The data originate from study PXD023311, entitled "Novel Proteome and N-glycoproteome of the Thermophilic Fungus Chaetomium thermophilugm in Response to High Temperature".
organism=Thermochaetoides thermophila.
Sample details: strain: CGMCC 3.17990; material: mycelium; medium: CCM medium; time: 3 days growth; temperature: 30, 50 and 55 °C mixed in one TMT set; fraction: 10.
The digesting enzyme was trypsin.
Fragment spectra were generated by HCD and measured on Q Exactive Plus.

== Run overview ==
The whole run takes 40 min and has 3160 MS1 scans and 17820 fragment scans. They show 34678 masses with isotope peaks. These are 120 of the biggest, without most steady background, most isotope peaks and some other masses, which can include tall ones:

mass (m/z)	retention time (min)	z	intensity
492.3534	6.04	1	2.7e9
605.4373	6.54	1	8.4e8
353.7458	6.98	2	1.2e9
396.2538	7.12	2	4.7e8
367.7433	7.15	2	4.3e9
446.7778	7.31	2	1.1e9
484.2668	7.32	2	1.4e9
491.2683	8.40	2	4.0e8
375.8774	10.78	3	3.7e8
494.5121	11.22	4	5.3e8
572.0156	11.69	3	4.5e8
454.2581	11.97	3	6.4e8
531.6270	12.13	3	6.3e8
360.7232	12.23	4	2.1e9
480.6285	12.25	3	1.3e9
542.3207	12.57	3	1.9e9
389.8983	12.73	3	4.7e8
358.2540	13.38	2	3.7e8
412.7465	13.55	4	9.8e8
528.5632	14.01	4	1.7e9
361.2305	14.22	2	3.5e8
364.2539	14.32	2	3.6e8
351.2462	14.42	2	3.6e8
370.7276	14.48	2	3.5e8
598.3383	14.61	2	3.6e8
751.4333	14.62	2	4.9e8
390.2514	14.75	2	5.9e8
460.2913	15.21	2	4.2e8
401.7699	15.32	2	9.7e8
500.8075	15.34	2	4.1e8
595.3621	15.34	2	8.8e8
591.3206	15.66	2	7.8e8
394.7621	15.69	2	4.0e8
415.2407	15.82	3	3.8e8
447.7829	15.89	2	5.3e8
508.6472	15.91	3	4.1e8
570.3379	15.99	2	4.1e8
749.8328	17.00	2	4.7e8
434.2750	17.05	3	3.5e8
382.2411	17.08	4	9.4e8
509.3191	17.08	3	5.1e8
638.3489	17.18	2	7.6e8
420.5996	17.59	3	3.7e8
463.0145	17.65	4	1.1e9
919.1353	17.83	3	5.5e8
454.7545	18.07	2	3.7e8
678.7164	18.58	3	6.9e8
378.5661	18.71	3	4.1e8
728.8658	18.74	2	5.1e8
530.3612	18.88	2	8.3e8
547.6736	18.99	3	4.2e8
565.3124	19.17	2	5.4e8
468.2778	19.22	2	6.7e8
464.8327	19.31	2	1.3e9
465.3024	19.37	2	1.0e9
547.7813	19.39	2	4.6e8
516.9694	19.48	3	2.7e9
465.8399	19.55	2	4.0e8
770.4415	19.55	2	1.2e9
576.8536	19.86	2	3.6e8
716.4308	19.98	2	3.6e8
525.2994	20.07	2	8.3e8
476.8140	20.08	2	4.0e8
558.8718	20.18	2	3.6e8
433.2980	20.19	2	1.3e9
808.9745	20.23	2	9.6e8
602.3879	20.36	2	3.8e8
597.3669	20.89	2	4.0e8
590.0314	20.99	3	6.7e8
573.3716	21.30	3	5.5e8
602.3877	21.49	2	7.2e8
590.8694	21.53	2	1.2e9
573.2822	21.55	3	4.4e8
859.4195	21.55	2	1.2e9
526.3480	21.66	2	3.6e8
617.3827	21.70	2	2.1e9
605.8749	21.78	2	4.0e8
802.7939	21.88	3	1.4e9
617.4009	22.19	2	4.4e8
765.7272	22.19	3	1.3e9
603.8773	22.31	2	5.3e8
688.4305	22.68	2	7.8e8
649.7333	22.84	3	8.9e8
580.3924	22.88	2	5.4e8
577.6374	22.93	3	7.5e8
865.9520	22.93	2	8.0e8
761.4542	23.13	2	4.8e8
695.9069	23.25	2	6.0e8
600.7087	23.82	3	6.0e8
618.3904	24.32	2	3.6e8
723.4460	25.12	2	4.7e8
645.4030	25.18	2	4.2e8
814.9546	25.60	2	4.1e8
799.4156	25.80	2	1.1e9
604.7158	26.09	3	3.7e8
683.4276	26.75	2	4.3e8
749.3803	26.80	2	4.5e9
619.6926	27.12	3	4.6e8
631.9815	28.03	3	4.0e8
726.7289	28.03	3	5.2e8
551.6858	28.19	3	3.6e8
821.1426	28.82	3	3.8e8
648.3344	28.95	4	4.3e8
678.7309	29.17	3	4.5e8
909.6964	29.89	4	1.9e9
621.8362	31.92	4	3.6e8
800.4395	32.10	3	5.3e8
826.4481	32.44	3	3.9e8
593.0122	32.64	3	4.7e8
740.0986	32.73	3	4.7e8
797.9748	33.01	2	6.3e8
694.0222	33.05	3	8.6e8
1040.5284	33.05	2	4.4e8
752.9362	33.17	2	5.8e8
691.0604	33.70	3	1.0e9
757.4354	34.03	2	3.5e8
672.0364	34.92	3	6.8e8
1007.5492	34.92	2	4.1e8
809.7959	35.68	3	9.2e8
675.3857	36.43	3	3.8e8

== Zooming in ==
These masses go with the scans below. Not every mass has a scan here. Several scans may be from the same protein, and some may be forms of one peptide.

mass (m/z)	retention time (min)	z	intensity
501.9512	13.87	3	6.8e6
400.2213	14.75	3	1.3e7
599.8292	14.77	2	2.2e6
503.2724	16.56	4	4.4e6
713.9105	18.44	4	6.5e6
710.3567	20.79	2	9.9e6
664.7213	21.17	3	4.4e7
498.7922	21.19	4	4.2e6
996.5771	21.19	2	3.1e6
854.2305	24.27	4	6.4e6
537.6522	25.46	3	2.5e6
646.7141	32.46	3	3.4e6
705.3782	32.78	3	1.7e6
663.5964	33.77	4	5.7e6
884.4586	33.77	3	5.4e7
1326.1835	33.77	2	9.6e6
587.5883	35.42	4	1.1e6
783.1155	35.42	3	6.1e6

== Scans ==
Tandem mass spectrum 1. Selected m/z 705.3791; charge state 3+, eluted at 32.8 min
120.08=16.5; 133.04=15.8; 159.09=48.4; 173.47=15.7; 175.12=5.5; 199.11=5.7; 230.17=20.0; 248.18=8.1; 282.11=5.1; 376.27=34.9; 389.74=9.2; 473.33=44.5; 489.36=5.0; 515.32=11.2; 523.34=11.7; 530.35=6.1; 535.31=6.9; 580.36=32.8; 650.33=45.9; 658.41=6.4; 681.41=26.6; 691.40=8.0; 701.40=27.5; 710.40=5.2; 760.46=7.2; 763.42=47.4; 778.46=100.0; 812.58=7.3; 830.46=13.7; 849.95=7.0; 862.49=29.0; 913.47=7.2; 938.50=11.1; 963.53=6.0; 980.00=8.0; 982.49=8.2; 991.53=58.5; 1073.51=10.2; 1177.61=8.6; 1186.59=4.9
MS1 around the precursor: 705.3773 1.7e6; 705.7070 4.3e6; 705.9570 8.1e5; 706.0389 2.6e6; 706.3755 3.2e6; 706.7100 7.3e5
Top candidate: (tmt)-ASFNLVEWC(cam)PTGFK(tmt)
Conf.: highly likely, 90%
Other candidates: nothing close
Matched peaks:
376.27 y1 +K(tmt)
523.34 y2 +F
580.36 y3 +G
681.41 y4 +T
778.46 y5 +P
389.74 y5++
938.50 y6 +C(cam)
535.31 b3 +(tmt)-ASF
760.46 y5-H2O
199.11 PT internal
120.08 imm(F)
133.04 imm(C(cam))
159.09 imm(W)
230.17 intact tag

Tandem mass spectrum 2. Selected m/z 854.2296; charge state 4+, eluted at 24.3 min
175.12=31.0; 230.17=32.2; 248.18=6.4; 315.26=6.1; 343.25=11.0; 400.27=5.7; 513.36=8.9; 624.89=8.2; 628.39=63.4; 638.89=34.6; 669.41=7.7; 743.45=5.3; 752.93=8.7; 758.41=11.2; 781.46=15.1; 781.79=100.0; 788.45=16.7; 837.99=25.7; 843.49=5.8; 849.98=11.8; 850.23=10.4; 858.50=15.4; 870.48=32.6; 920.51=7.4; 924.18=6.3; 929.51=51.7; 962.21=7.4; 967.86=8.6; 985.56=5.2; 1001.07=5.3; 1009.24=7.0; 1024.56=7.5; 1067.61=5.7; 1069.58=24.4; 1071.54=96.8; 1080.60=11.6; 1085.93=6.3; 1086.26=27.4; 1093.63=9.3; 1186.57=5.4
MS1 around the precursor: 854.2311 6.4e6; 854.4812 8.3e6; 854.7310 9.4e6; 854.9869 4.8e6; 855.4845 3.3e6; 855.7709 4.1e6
Top candidate: (tmt)-IGIN(deam)YQK(tmt)PMAVPVK(tmt)DPSEGGLAAVDR
Conf.: almost certain, 99%
Other candidates: nothing close
Matched peaks:
175.12 y1 +R
758.41 y8
1071.54 y11 +PSE
1186.57 y12 +D
870.48 y15++ +PVK(tmt)
1069.58 y19++
929.51 y22+++ +YQK(tmt)
967.86 y23+++ +N(deam)
1024.56 y25+++ +GI
343.25 b1 +(tmt)-I
400.27 b2 +G
513.36 b3 +I
628.39 b4 +N(deam)
638.89 b7++ +YQK(tmt)
752.93 b9++ +PM
788.45 b10++ +A
837.99 b11++ +V
743.45 b14+++ +PVK(tmt)
781.79 b15+++ +D
924.18 b20+++
985.56 b22+++ +LA
1009.24 b23+++ +A
1080.60 b25+++ +VD
315.26 a1
849.98 prec-NH3++++
669.41 PVK(tmt)D internal
230.17 intact tag
850.23 prec-NH3++++ isotope

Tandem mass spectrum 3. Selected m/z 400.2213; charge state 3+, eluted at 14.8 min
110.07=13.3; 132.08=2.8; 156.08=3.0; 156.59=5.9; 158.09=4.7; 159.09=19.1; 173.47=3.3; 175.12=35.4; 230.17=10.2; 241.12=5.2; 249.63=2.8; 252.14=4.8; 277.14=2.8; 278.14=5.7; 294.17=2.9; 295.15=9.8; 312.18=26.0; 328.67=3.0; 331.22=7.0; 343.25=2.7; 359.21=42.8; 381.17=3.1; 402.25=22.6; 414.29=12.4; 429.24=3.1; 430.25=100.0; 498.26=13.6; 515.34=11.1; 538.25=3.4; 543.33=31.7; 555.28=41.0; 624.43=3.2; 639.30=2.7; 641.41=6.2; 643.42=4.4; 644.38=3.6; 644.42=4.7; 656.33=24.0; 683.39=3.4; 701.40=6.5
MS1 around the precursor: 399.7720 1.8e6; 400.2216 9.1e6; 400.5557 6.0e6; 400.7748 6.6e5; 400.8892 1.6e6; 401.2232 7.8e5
Top candidate: (tmt)-EALTGWHR
Conf.: almost certain, 99%
Other candidates: nothing close
Matched peaks:
175.12 y1 +R
312.18 y2 +H
156.59 y2++
498.26 y3 +W
249.63 y3++
555.28 y4 +G
278.14 y4++
656.33 y5 +T
328.67 y5++
359.21 b1 +(tmt)-E
430.25 b2 +A
543.33 b3 +L
644.38 b4 +T
701.40 b5 +G
158.09 y1-NH3
294.17 y2-H2O
295.15 y2-NH3
241.12 y3-NH3++
538.25 y4-NH3
639.30 y5-NH3
683.39 b5-H2O
331.22 a1
402.25 a2
515.34 a3
381.17 GWH internal
110.07 imm(H)
159.09 imm(W)
230.17 intact tag

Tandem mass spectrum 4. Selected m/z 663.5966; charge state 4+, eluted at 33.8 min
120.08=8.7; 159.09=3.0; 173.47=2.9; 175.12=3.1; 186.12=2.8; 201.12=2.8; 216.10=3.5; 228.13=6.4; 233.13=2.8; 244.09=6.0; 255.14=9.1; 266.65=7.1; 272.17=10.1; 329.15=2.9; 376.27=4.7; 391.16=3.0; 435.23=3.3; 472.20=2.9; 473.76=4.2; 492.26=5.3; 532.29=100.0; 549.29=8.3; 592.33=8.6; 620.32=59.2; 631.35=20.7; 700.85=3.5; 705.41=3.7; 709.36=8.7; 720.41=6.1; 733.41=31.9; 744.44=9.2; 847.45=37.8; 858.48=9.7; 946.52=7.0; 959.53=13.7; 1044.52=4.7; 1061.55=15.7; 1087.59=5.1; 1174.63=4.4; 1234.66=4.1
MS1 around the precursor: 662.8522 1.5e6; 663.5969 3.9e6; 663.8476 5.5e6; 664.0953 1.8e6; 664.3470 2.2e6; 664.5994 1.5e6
Top candidate: (tmt)-FDGALNVDLNEFQTNLVPYPR
Conf.: almost certain, 99%
Other candidates: nothing close
Matched peaks:
175.12 y1 +R
272.17 y2 +P
435.23 y3 +Y
532.29 y4 +P
266.65 y4++
631.35 y5 +V
744.44 y6 +L
858.48 y7 +N
959.53 y8 +T
1087.59 y9 +Q
1234.66 y10 +F
492.26 b2 +(tmt)-FD
549.29 b3 +G
620.32 b4 +A
733.41 b5 +L
847.45 b6 +N
946.52 b7 +V
1061.55 b8 +D
1174.63 b9 +L
255.14 y2-NH3
1044.52 b8-NH3
592.33 a4
705.41 a5
216.10 TN internal
228.13 LN internal
244.09 NE internal
329.15 NVD internal
391.16 NEF internal
472.20 DLNE internal
120.08 imm(F)

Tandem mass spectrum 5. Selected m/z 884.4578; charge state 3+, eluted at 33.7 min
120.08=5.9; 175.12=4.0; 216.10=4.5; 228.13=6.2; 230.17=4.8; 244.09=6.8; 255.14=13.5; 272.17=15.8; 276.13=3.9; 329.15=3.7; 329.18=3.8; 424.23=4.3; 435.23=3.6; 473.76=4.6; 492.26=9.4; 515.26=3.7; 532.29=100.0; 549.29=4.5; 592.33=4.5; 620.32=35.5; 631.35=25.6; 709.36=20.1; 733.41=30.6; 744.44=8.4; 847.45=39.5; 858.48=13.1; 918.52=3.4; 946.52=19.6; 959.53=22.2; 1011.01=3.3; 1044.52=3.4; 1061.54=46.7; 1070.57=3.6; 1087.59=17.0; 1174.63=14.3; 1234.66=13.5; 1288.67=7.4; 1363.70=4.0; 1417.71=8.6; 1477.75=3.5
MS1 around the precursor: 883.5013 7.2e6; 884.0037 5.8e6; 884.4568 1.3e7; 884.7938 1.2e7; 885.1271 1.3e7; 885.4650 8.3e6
The same neutral mass as scan 4, at another charge and at about the same time. The peaks in common include scan 4's y3, y4, y5, y6, y7, y8, y9 and y10.
Top candidate: (tmt)-FDGALNVDLNEFQTNLVPYPR
Conf.: almost certain, 99%
Other candidates: nothing close
Matched peaks:
175.12 y1 +R
272.17 y2 +P
435.23 y3 +Y
532.29 y4 +P
631.35 y5 +V
744.44 y6 +L
858.48 y7 +N
959.53 y8 +T
1087.59 y9 +Q
1234.66 y10 +F
1363.70 y11 +E
1477.75 y12 +N
492.26 b2 +(tmt)-FD
549.29 b3 +G
620.32 b4 +A
733.41 b5 +L
847.45 b6 +N
946.52 b7 +V
1061.54 b8 +D
1174.63 b9 +L
1288.67 b10 +N
1417.71 b11 +E
255.14 y2-NH3
515.26 y4-NH3
1070.57 y9-NH3
1044.52 b8-NH3
592.33 a4
918.52 a7
216.10 TN internal
228.13 LN internal
244.09 NE internal
276.13 FQ internal
329.15 NVD internal
329.18 TNL internal
120.08 imm(F)
230.17 intact tag

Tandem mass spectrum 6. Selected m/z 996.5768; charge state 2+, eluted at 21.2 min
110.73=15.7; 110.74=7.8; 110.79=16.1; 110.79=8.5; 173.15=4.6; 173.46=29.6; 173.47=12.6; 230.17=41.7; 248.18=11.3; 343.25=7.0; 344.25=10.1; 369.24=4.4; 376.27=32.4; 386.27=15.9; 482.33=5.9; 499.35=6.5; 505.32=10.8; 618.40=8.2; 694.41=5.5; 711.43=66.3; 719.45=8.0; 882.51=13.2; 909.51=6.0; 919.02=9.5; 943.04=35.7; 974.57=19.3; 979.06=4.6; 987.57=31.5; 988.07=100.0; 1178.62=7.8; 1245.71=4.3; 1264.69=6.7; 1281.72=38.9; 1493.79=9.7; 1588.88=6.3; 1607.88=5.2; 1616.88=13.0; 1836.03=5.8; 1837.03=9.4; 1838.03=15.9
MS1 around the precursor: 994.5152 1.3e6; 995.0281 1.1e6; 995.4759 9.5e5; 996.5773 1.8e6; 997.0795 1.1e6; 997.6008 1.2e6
Top candidate: (tmt)-RLPDQGTIYTLEK(tmt)
Conf.: almost certain, 99%
Other candidates: nothing close
Matched peaks:
376.27 y1 +K(tmt)
505.32 y2 +E
618.40 y3 +L
719.45 y4 +T
882.51 y5 +Y
1281.72 y9
1493.79 y11 +PD
386.27 b1 +(tmt)-R
499.35 b2 +L
711.43 b4 +PD
1616.88 b12
1264.69 y9-NH3
1588.88 y12-H2O
482.33 b2-NH3
694.41 b4-NH3
987.57 prec-H2O++
988.07 prec-NH3++
230.17 intact tag

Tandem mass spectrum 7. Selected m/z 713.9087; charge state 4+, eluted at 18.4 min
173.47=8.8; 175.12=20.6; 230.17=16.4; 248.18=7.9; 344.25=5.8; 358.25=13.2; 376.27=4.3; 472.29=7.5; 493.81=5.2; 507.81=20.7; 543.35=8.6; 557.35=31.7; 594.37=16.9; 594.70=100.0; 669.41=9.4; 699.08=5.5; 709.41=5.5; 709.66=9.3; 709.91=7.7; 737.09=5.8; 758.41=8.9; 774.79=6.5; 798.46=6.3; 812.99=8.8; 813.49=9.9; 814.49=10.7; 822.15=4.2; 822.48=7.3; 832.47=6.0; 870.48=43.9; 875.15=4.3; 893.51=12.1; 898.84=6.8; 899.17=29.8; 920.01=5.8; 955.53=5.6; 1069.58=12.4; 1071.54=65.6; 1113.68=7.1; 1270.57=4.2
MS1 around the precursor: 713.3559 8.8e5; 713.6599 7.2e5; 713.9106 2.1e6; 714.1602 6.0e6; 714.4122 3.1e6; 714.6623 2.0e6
Against scan 2, this peptide measures about 561.28 Da lighter. The peaks in common include scan 2's y1, y8, y11, y15++ and y19++. Shifted by that mass, divided by the ion's charge: that scan's b7++ to 358.25 (b2++ here), b9++ to 472.29 (b4++ here), b10++ to 507.81 (b5++ here), b11++ to 557.35 (b6++ here), b15+++ to 594.70 (b10+++ here).
Top candidate: (tmt)-QK(tmt)PMAVPVK(tmt)DPSEGGLAAVDR
Conf.: almost certain, 99%
Other candidates: nothing close
Matched peaks:
175.12 y1 +R
758.41 y8
1071.54 y11 +PSE
870.48 y15++
920.01 y16++ +V
955.53 y17++ +A
1069.58 y19++ +PM
832.47 y20+++ +K(tmt)
358.25 b2++ +(tmt)-QK(tmt)
472.29 b4++ +PM
507.81 b5++ +A
1113.68 b6 +V
557.35 b6++
594.70 b10+++
699.08 b13+++ +PSE
737.09 b15+++ +GG
774.79 b16+++ +L
798.46 b17+++ +A
822.15 b18+++ +A
893.51 b20+++ +VD
709.41 prec-H2O++++
709.66 prec-NH3++++
669.41 PVK(tmt)D internal
230.17 intact tag
709.91 prec-NH3++++ isotope
822.48 b18+++ isotope

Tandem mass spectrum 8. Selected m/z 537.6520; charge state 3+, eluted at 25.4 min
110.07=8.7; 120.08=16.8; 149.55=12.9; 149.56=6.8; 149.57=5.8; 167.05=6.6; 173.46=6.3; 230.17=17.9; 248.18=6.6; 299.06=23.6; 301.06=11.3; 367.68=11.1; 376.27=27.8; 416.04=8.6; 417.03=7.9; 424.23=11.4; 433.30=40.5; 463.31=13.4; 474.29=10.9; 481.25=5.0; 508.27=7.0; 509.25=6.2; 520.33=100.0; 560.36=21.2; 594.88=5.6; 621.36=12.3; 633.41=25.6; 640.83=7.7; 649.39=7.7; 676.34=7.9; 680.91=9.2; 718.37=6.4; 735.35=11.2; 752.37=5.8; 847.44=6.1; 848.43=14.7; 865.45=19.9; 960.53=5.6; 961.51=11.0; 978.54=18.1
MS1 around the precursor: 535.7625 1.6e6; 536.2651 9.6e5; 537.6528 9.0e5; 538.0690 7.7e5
Top candidate: QLFHPELLISGK(tmt)
Conf.: almost certain, 99%
Other candidates: nothing close
Matched peaks:
376.27 y1 +K(tmt)
433.30 y2 +G
520.33 y3 +S
633.41 y4 +I
752.37 b6
865.45 b7 +L
978.54 b8 +L
508.27 b4-H2O
509.25 b4-NH3
735.35 b6-NH3
367.68 b6-H2O++
847.44 b7-H2O
848.43 b7-NH3
424.23 b7-H2O++
960.53 b8-H2O
961.51 b8-NH3
110.07 imm(H)
120.08 imm(F)
230.17 intact tag

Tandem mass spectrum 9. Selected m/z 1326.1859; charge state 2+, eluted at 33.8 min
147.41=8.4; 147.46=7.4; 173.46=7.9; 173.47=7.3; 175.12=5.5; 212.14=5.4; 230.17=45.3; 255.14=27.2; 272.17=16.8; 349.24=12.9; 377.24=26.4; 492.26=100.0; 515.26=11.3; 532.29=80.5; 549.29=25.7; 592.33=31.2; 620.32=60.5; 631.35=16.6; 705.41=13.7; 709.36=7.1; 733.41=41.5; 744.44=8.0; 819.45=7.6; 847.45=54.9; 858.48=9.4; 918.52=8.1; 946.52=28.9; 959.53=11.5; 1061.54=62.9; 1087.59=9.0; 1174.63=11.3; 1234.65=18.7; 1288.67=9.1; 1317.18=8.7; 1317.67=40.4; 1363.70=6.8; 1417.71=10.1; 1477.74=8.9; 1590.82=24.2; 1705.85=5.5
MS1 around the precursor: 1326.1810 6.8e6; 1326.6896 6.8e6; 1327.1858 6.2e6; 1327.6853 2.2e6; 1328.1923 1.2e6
The same neutral mass as scan 4, in a different charge state and at about the same time. Recurring here: scan 4's y2, y4, y5, y6, y7, y8, y9 and y10.
Top candidate: (tmt)-FDGALNVDLNEFQTNLVPYPR
Conf.: almost certain, 99%
Other candidates: nothing close
Matched peaks:
175.12 y1 +R
272.17 y2 +P
532.29 y4 +PY
631.35 y5 +V
744.44 y6 +L
858.48 y7 +N
959.53 y8 +T
1087.59 y9 +Q
1234.65 y10 +F
1363.70 y11 +E
1477.74 y12 +N
1590.82 y13 +L
1705.85 y14 +D
377.24 b1 +(tmt)-F
492.26 b2 +D
549.29 b3 +G
620.32 b4 +A
733.41 b5 +L
847.45 b6 +N
946.52 b7 +V
1061.54 b8 +D
1174.63 b9 +L
1288.67 b10 +N
1417.71 b11 +E
255.14 y2-NH3
515.26 y4-NH3
349.24 a1
592.33 a4
705.41 a5
819.45 a6
918.52 a7
1317.18 prec-H2O++
1317.67 prec-NH3++
230.17 intact tag

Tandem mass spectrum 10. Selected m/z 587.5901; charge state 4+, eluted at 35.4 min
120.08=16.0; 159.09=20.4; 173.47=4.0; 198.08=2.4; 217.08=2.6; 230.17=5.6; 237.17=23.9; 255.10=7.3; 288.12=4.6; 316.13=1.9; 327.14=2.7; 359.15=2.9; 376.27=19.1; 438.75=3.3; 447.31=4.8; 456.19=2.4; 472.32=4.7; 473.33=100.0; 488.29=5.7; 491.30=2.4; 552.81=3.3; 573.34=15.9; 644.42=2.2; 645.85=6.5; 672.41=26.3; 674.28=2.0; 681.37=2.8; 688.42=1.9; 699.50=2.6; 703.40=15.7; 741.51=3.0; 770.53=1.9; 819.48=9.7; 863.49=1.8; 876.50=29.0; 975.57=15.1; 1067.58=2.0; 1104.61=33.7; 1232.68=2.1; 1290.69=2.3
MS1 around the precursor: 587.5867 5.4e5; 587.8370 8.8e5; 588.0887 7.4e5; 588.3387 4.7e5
Top candidate: (tmt)-LTEVFGVEWASEAIIPK(tmt)
Conf.: highly likely, 90%
Other candidates: nothing close
Matched peaks:
376.27 y1 +K(tmt)
473.33 y2 +P
237.17 y2++
699.50 y4 +II
770.53 y5 +A
573.34 b3 +(tmt)-LTE
672.41 b4 +V
819.48 b5 +F
876.50 b6 +G
975.57 b7 +V
1104.61 b8 +E
1290.69 b9 +W
644.42 a4
217.08 SE internal
288.12 ASE internal
316.13 EW internal
359.15 ASEA internal
120.08 imm(F)
159.09 imm(W)
230.17 intact tag

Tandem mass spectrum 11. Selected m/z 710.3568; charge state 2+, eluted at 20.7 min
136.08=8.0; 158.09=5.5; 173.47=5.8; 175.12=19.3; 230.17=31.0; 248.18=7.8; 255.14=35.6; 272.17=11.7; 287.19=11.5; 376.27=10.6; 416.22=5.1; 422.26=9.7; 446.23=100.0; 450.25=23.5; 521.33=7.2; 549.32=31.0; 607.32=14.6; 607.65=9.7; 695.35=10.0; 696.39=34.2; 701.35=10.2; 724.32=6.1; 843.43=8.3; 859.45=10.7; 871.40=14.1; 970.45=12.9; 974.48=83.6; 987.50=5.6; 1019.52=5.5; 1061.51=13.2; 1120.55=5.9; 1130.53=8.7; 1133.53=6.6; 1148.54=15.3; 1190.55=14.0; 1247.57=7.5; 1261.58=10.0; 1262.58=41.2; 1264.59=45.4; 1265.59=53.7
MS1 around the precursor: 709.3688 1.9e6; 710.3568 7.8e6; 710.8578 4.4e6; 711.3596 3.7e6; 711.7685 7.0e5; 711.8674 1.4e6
Top candidate: (tmt)-GYVFYDSSPR
Conf.: almost certain, 99%
Other candidates: nothing close
Matched peaks:
175.12 y1 +R
272.17 y2 +P
446.23 y4 +SS
724.32 y6 +YD
871.40 y7 +F
970.45 y8 +V
1133.53 y9 +Y
287.19 b1 +(tmt)-G
450.25 b2 +Y
549.32 b3 +V
696.39 b4 +F
859.45 b5 +Y
974.48 b6 +D
1061.51 b7 +S
1148.54 b8 +S
158.09 y1-NH3
255.14 y2-NH3
1130.53 b8-H2O
422.26 a2
521.33 a3
1120.55 a8
701.35 prec-H2O++
136.08 imm(Y)
230.17 intact tag

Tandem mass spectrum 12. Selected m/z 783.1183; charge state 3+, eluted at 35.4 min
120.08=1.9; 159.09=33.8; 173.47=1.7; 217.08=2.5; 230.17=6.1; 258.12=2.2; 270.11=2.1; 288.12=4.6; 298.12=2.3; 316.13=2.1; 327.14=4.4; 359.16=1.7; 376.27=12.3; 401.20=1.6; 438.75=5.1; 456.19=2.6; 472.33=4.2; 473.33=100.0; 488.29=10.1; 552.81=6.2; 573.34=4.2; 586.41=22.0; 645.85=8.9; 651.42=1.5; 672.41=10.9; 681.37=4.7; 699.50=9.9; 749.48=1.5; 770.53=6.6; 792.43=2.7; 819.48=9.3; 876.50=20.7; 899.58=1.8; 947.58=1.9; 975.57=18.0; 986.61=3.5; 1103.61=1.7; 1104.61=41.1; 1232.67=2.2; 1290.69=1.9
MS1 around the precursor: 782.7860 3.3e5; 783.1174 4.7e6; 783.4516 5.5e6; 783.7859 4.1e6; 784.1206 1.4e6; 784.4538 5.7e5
The same neutral mass as scan 10, in a different charge state and at about the same time. The peaks in common include that scan's b6, b7, b8, b9, y1, y2, y4 and y5.
Top candidate: (tmt)-LTEVFGVEWASEAIIPK(tmt)
Conf.: highly likely, 90%
Other candidates: nothing close
Matched peaks:
376.27 y1 +K(tmt)
473.33 y2 +P
586.41 y3 +I
699.50 y4 +I
770.53 y5 +A
899.58 y6 +E
986.61 y7 +S
573.34 b3 +(tmt)-LTE
672.41 b4 +V
819.48 b5 +F
876.50 b6 +G
975.57 b7 +V
1104.61 b8 +E
1290.69 b9 +W
947.58 a7
217.08 SE internal
258.12 WA internal
270.11 ASE-H2O internal
288.12 ASE internal
298.12 EW-H2O internal
316.13 EW internal
359.16 ASEA internal
401.20 SEAI internal
120.08 imm(F)
159.09 imm(W)
230.17 intact tag

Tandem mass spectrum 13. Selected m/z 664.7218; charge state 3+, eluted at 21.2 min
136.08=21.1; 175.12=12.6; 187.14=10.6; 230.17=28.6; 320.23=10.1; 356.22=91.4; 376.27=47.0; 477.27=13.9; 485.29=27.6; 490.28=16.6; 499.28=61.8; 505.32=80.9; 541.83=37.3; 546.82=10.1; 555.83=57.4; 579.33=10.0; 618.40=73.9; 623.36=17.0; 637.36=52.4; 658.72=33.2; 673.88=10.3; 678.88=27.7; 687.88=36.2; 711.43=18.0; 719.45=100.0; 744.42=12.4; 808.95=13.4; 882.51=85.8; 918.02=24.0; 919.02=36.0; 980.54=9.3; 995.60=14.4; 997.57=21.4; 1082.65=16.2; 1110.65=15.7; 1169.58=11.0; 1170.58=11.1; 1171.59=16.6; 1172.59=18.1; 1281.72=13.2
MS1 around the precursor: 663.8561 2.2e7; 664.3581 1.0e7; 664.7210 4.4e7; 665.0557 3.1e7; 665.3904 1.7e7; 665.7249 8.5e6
The same neutral mass as scan 6, in a different charge state and at about the same time. Shared peaks include that scan's b4, y1, y2, y3, y4, y5 and y9.
Top candidate: (tmt)-RLPDQGTIYTLEK(tmt)
Conf.: almost certain, 99%
Other candidates: nothing close
Matched peaks:
376.27 y1 +K(tmt)
505.32 y2 +E
618.40 y3 +L
719.45 y4 +T
882.51 y5 +Y
995.60 y6 +I
1281.72 y9 +QGT
711.43 b4
356.22 b4++
997.57 b7 +QGT
499.28 b7++
1110.65 b8 +I
555.83 b8++
637.36 b9++ +Y
687.88 b10++ +T
744.42 b11++ +L
808.95 b12++ +E
980.54 b7-NH3
490.28 b7-H2O++
546.82 b8-H2O++
678.88 b10-H2O++
1082.65 a8
658.72 prec-H2O+++
136.08 imm(Y)
230.17 intact tag

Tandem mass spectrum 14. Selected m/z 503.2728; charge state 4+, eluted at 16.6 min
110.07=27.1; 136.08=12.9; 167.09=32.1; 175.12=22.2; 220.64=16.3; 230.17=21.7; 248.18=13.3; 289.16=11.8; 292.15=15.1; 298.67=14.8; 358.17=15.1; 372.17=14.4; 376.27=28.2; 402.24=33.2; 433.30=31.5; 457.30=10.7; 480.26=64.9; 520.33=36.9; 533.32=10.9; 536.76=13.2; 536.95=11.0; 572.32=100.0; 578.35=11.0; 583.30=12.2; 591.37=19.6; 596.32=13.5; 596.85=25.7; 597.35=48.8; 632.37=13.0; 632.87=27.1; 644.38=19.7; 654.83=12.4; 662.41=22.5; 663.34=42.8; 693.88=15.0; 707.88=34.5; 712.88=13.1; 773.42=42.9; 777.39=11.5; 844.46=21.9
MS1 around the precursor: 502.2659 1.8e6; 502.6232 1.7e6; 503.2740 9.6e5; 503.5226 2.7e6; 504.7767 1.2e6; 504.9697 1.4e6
Top candidate: (tmt)-NLDIPRPSYEH(cam)LNR
Conf.: highly likely, 90%
Other candidates: nothing close
Matched peaks:
175.12 y1 +R
289.16 y2 +N
402.24 y3 +L
596.32 y4 +H(cam)
298.67 y4++
536.76 y8++
358.17 y8+++
663.34 y10++ +PR
480.26 y11+++ +I
777.39 y12++ +D
457.30 b2 +(tmt)-NL
572.32 b3 +D
707.88 b10++
536.95 b11+++ +H(cam)
654.83 y10-NH3++
110.07 imm(H)
136.08 imm(Y)
230.17 intact tag

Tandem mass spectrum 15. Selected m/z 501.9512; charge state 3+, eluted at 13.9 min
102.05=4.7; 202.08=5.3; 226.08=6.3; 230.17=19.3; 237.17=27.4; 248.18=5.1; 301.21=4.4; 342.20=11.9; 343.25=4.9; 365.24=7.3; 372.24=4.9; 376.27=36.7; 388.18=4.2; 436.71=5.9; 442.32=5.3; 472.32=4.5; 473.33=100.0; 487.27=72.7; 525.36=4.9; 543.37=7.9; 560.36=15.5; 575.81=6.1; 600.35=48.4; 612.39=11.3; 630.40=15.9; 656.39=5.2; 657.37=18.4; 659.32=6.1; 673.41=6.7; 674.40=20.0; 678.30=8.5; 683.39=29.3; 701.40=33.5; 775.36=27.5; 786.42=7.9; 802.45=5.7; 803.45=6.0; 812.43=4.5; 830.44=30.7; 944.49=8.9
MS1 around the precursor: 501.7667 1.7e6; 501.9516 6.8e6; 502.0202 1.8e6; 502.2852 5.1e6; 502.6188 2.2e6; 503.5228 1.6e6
Top candidate: (tmt)-AADLTENSPK(tmt)
Conf.: almost certain, 99%
Other candidates: nothing close
Matched peaks:
376.27 y1 +K(tmt)
473.33 y2 +P
237.17 y2++
560.36 y3 +S
674.40 y4 +N
803.45 y5 +E
301.21 b1 +(tmt)-A
372.24 b2 +A
487.27 b3 +D
600.35 b4 +L
701.40 b5 +T
830.44 b6 +E
944.49 b7 +N
656.39 y4-H2O
657.37 y4-NH3
786.42 y5-NH3
683.39 b5-H2O
812.43 b6-H2O
673.41 a5
802.45 a6
202.08 NS internal
102.05 imm(E)
230.17 intact tag

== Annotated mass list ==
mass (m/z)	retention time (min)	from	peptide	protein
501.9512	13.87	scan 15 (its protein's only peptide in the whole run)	(tmt)-AADLTENSPK(tmt)	Uncharacterized protein (G0RXS0) (rests on one peptide)
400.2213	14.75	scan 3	(tmt)-EALTGWHR	J domain-containing protein (G0SGB3)
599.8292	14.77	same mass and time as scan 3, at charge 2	(tmt)-EALTGWHR	J domain-containing protein (G0SGB3)
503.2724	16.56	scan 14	(tmt)-NLDIPRPSYEH(cam)LNR	Tubulin alpha chain (G0SHT4)
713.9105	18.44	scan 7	(tmt)-QK(tmt)PMAVPVK(tmt)DPSEGGLAAVDR	Tubulin alpha chain (G0SHT4)
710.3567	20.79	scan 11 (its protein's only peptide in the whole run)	(tmt)-GYVFYDSSPR	NAD(+) diphosphatase (G0S500) (rests on one peptide)
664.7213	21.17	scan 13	(tmt)-RLPDQGTIYTLEK(tmt)	Phosphatase PP2A regulatory subunit A/Splicing factor 3B subunit 1-like HEAT repeat domain-containing protein (G0S6I9)
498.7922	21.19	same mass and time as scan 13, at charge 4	(tmt)-RLPDQGTIYTLEK(tmt)	Phosphatase PP2A regulatory subunit A/Splicing factor 3B subunit 1-like HEAT repeat domain-containing protein (G0S6I9)
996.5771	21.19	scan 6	(tmt)-RLPDQGTIYTLEK(tmt)	Phosphatase PP2A regulatory subunit A/Splicing factor 3B subunit 1-like HEAT repeat domain-containing protein (G0S6I9)
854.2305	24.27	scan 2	(tmt)-IGIN(deam)YQK(tmt)PMAVPVK(tmt)DPSEGGLAAVDR	Tubulin alpha chain (G0SHT4)
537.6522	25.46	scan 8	QLFHPELLISGK(tmt)	Tubulin alpha chain (G0SHT4)
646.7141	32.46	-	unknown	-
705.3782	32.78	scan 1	(tmt)-ASFNLVEWC(cam)PTGFK(tmt)	Tubulin alpha chain (G0SHT4)
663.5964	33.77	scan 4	(tmt)-FDGALNVDLNEFQTNLVPYPR	Tubulin alpha chain (G0SHT4)
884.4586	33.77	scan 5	(tmt)-FDGALNVDLNEFQTNLVPYPR	Tubulin alpha chain (G0SHT4)
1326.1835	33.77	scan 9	(tmt)-FDGALNVDLNEFQTNLVPYPR	Tubulin alpha chain (G0SHT4)
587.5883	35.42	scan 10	(tmt)-LTEVFGVEWASEAIIPK(tmt)	Phosphatase PP2A regulatory subunit A/Splicing factor 3B subunit 1-like HEAT repeat domain-containing protein (G0S6I9)
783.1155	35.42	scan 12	(tmt)-LTEVFGVEWASEAIIPK(tmt)	Phosphatase PP2A regulatory subunit A/Splicing factor 3B subunit 1-like HEAT repeat domain-containing protein (G0S6I9)

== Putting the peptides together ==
- Scans 1, 2, 4, 5, 7, 8, 9 and 14: 6 peptides of Tubulin alpha chain (CTHT_0073290, G0SHT4, Chaetomium thermophilum). These scans cover residues 86-97, 217-230, 245-265 and 340-379 of its 454 residues.
- Scans 6, 10, 12 and 13: 2 peptides of Phosphatase PP2A regulatory subunit A/Splicing factor 3B subunit 1-like HEAT repeat domain-containing protein (CTHT_0026380, G0S6I9, Chaetomium thermophilum). These scans cover residues 456-472 and 540-552 of its 612 residues.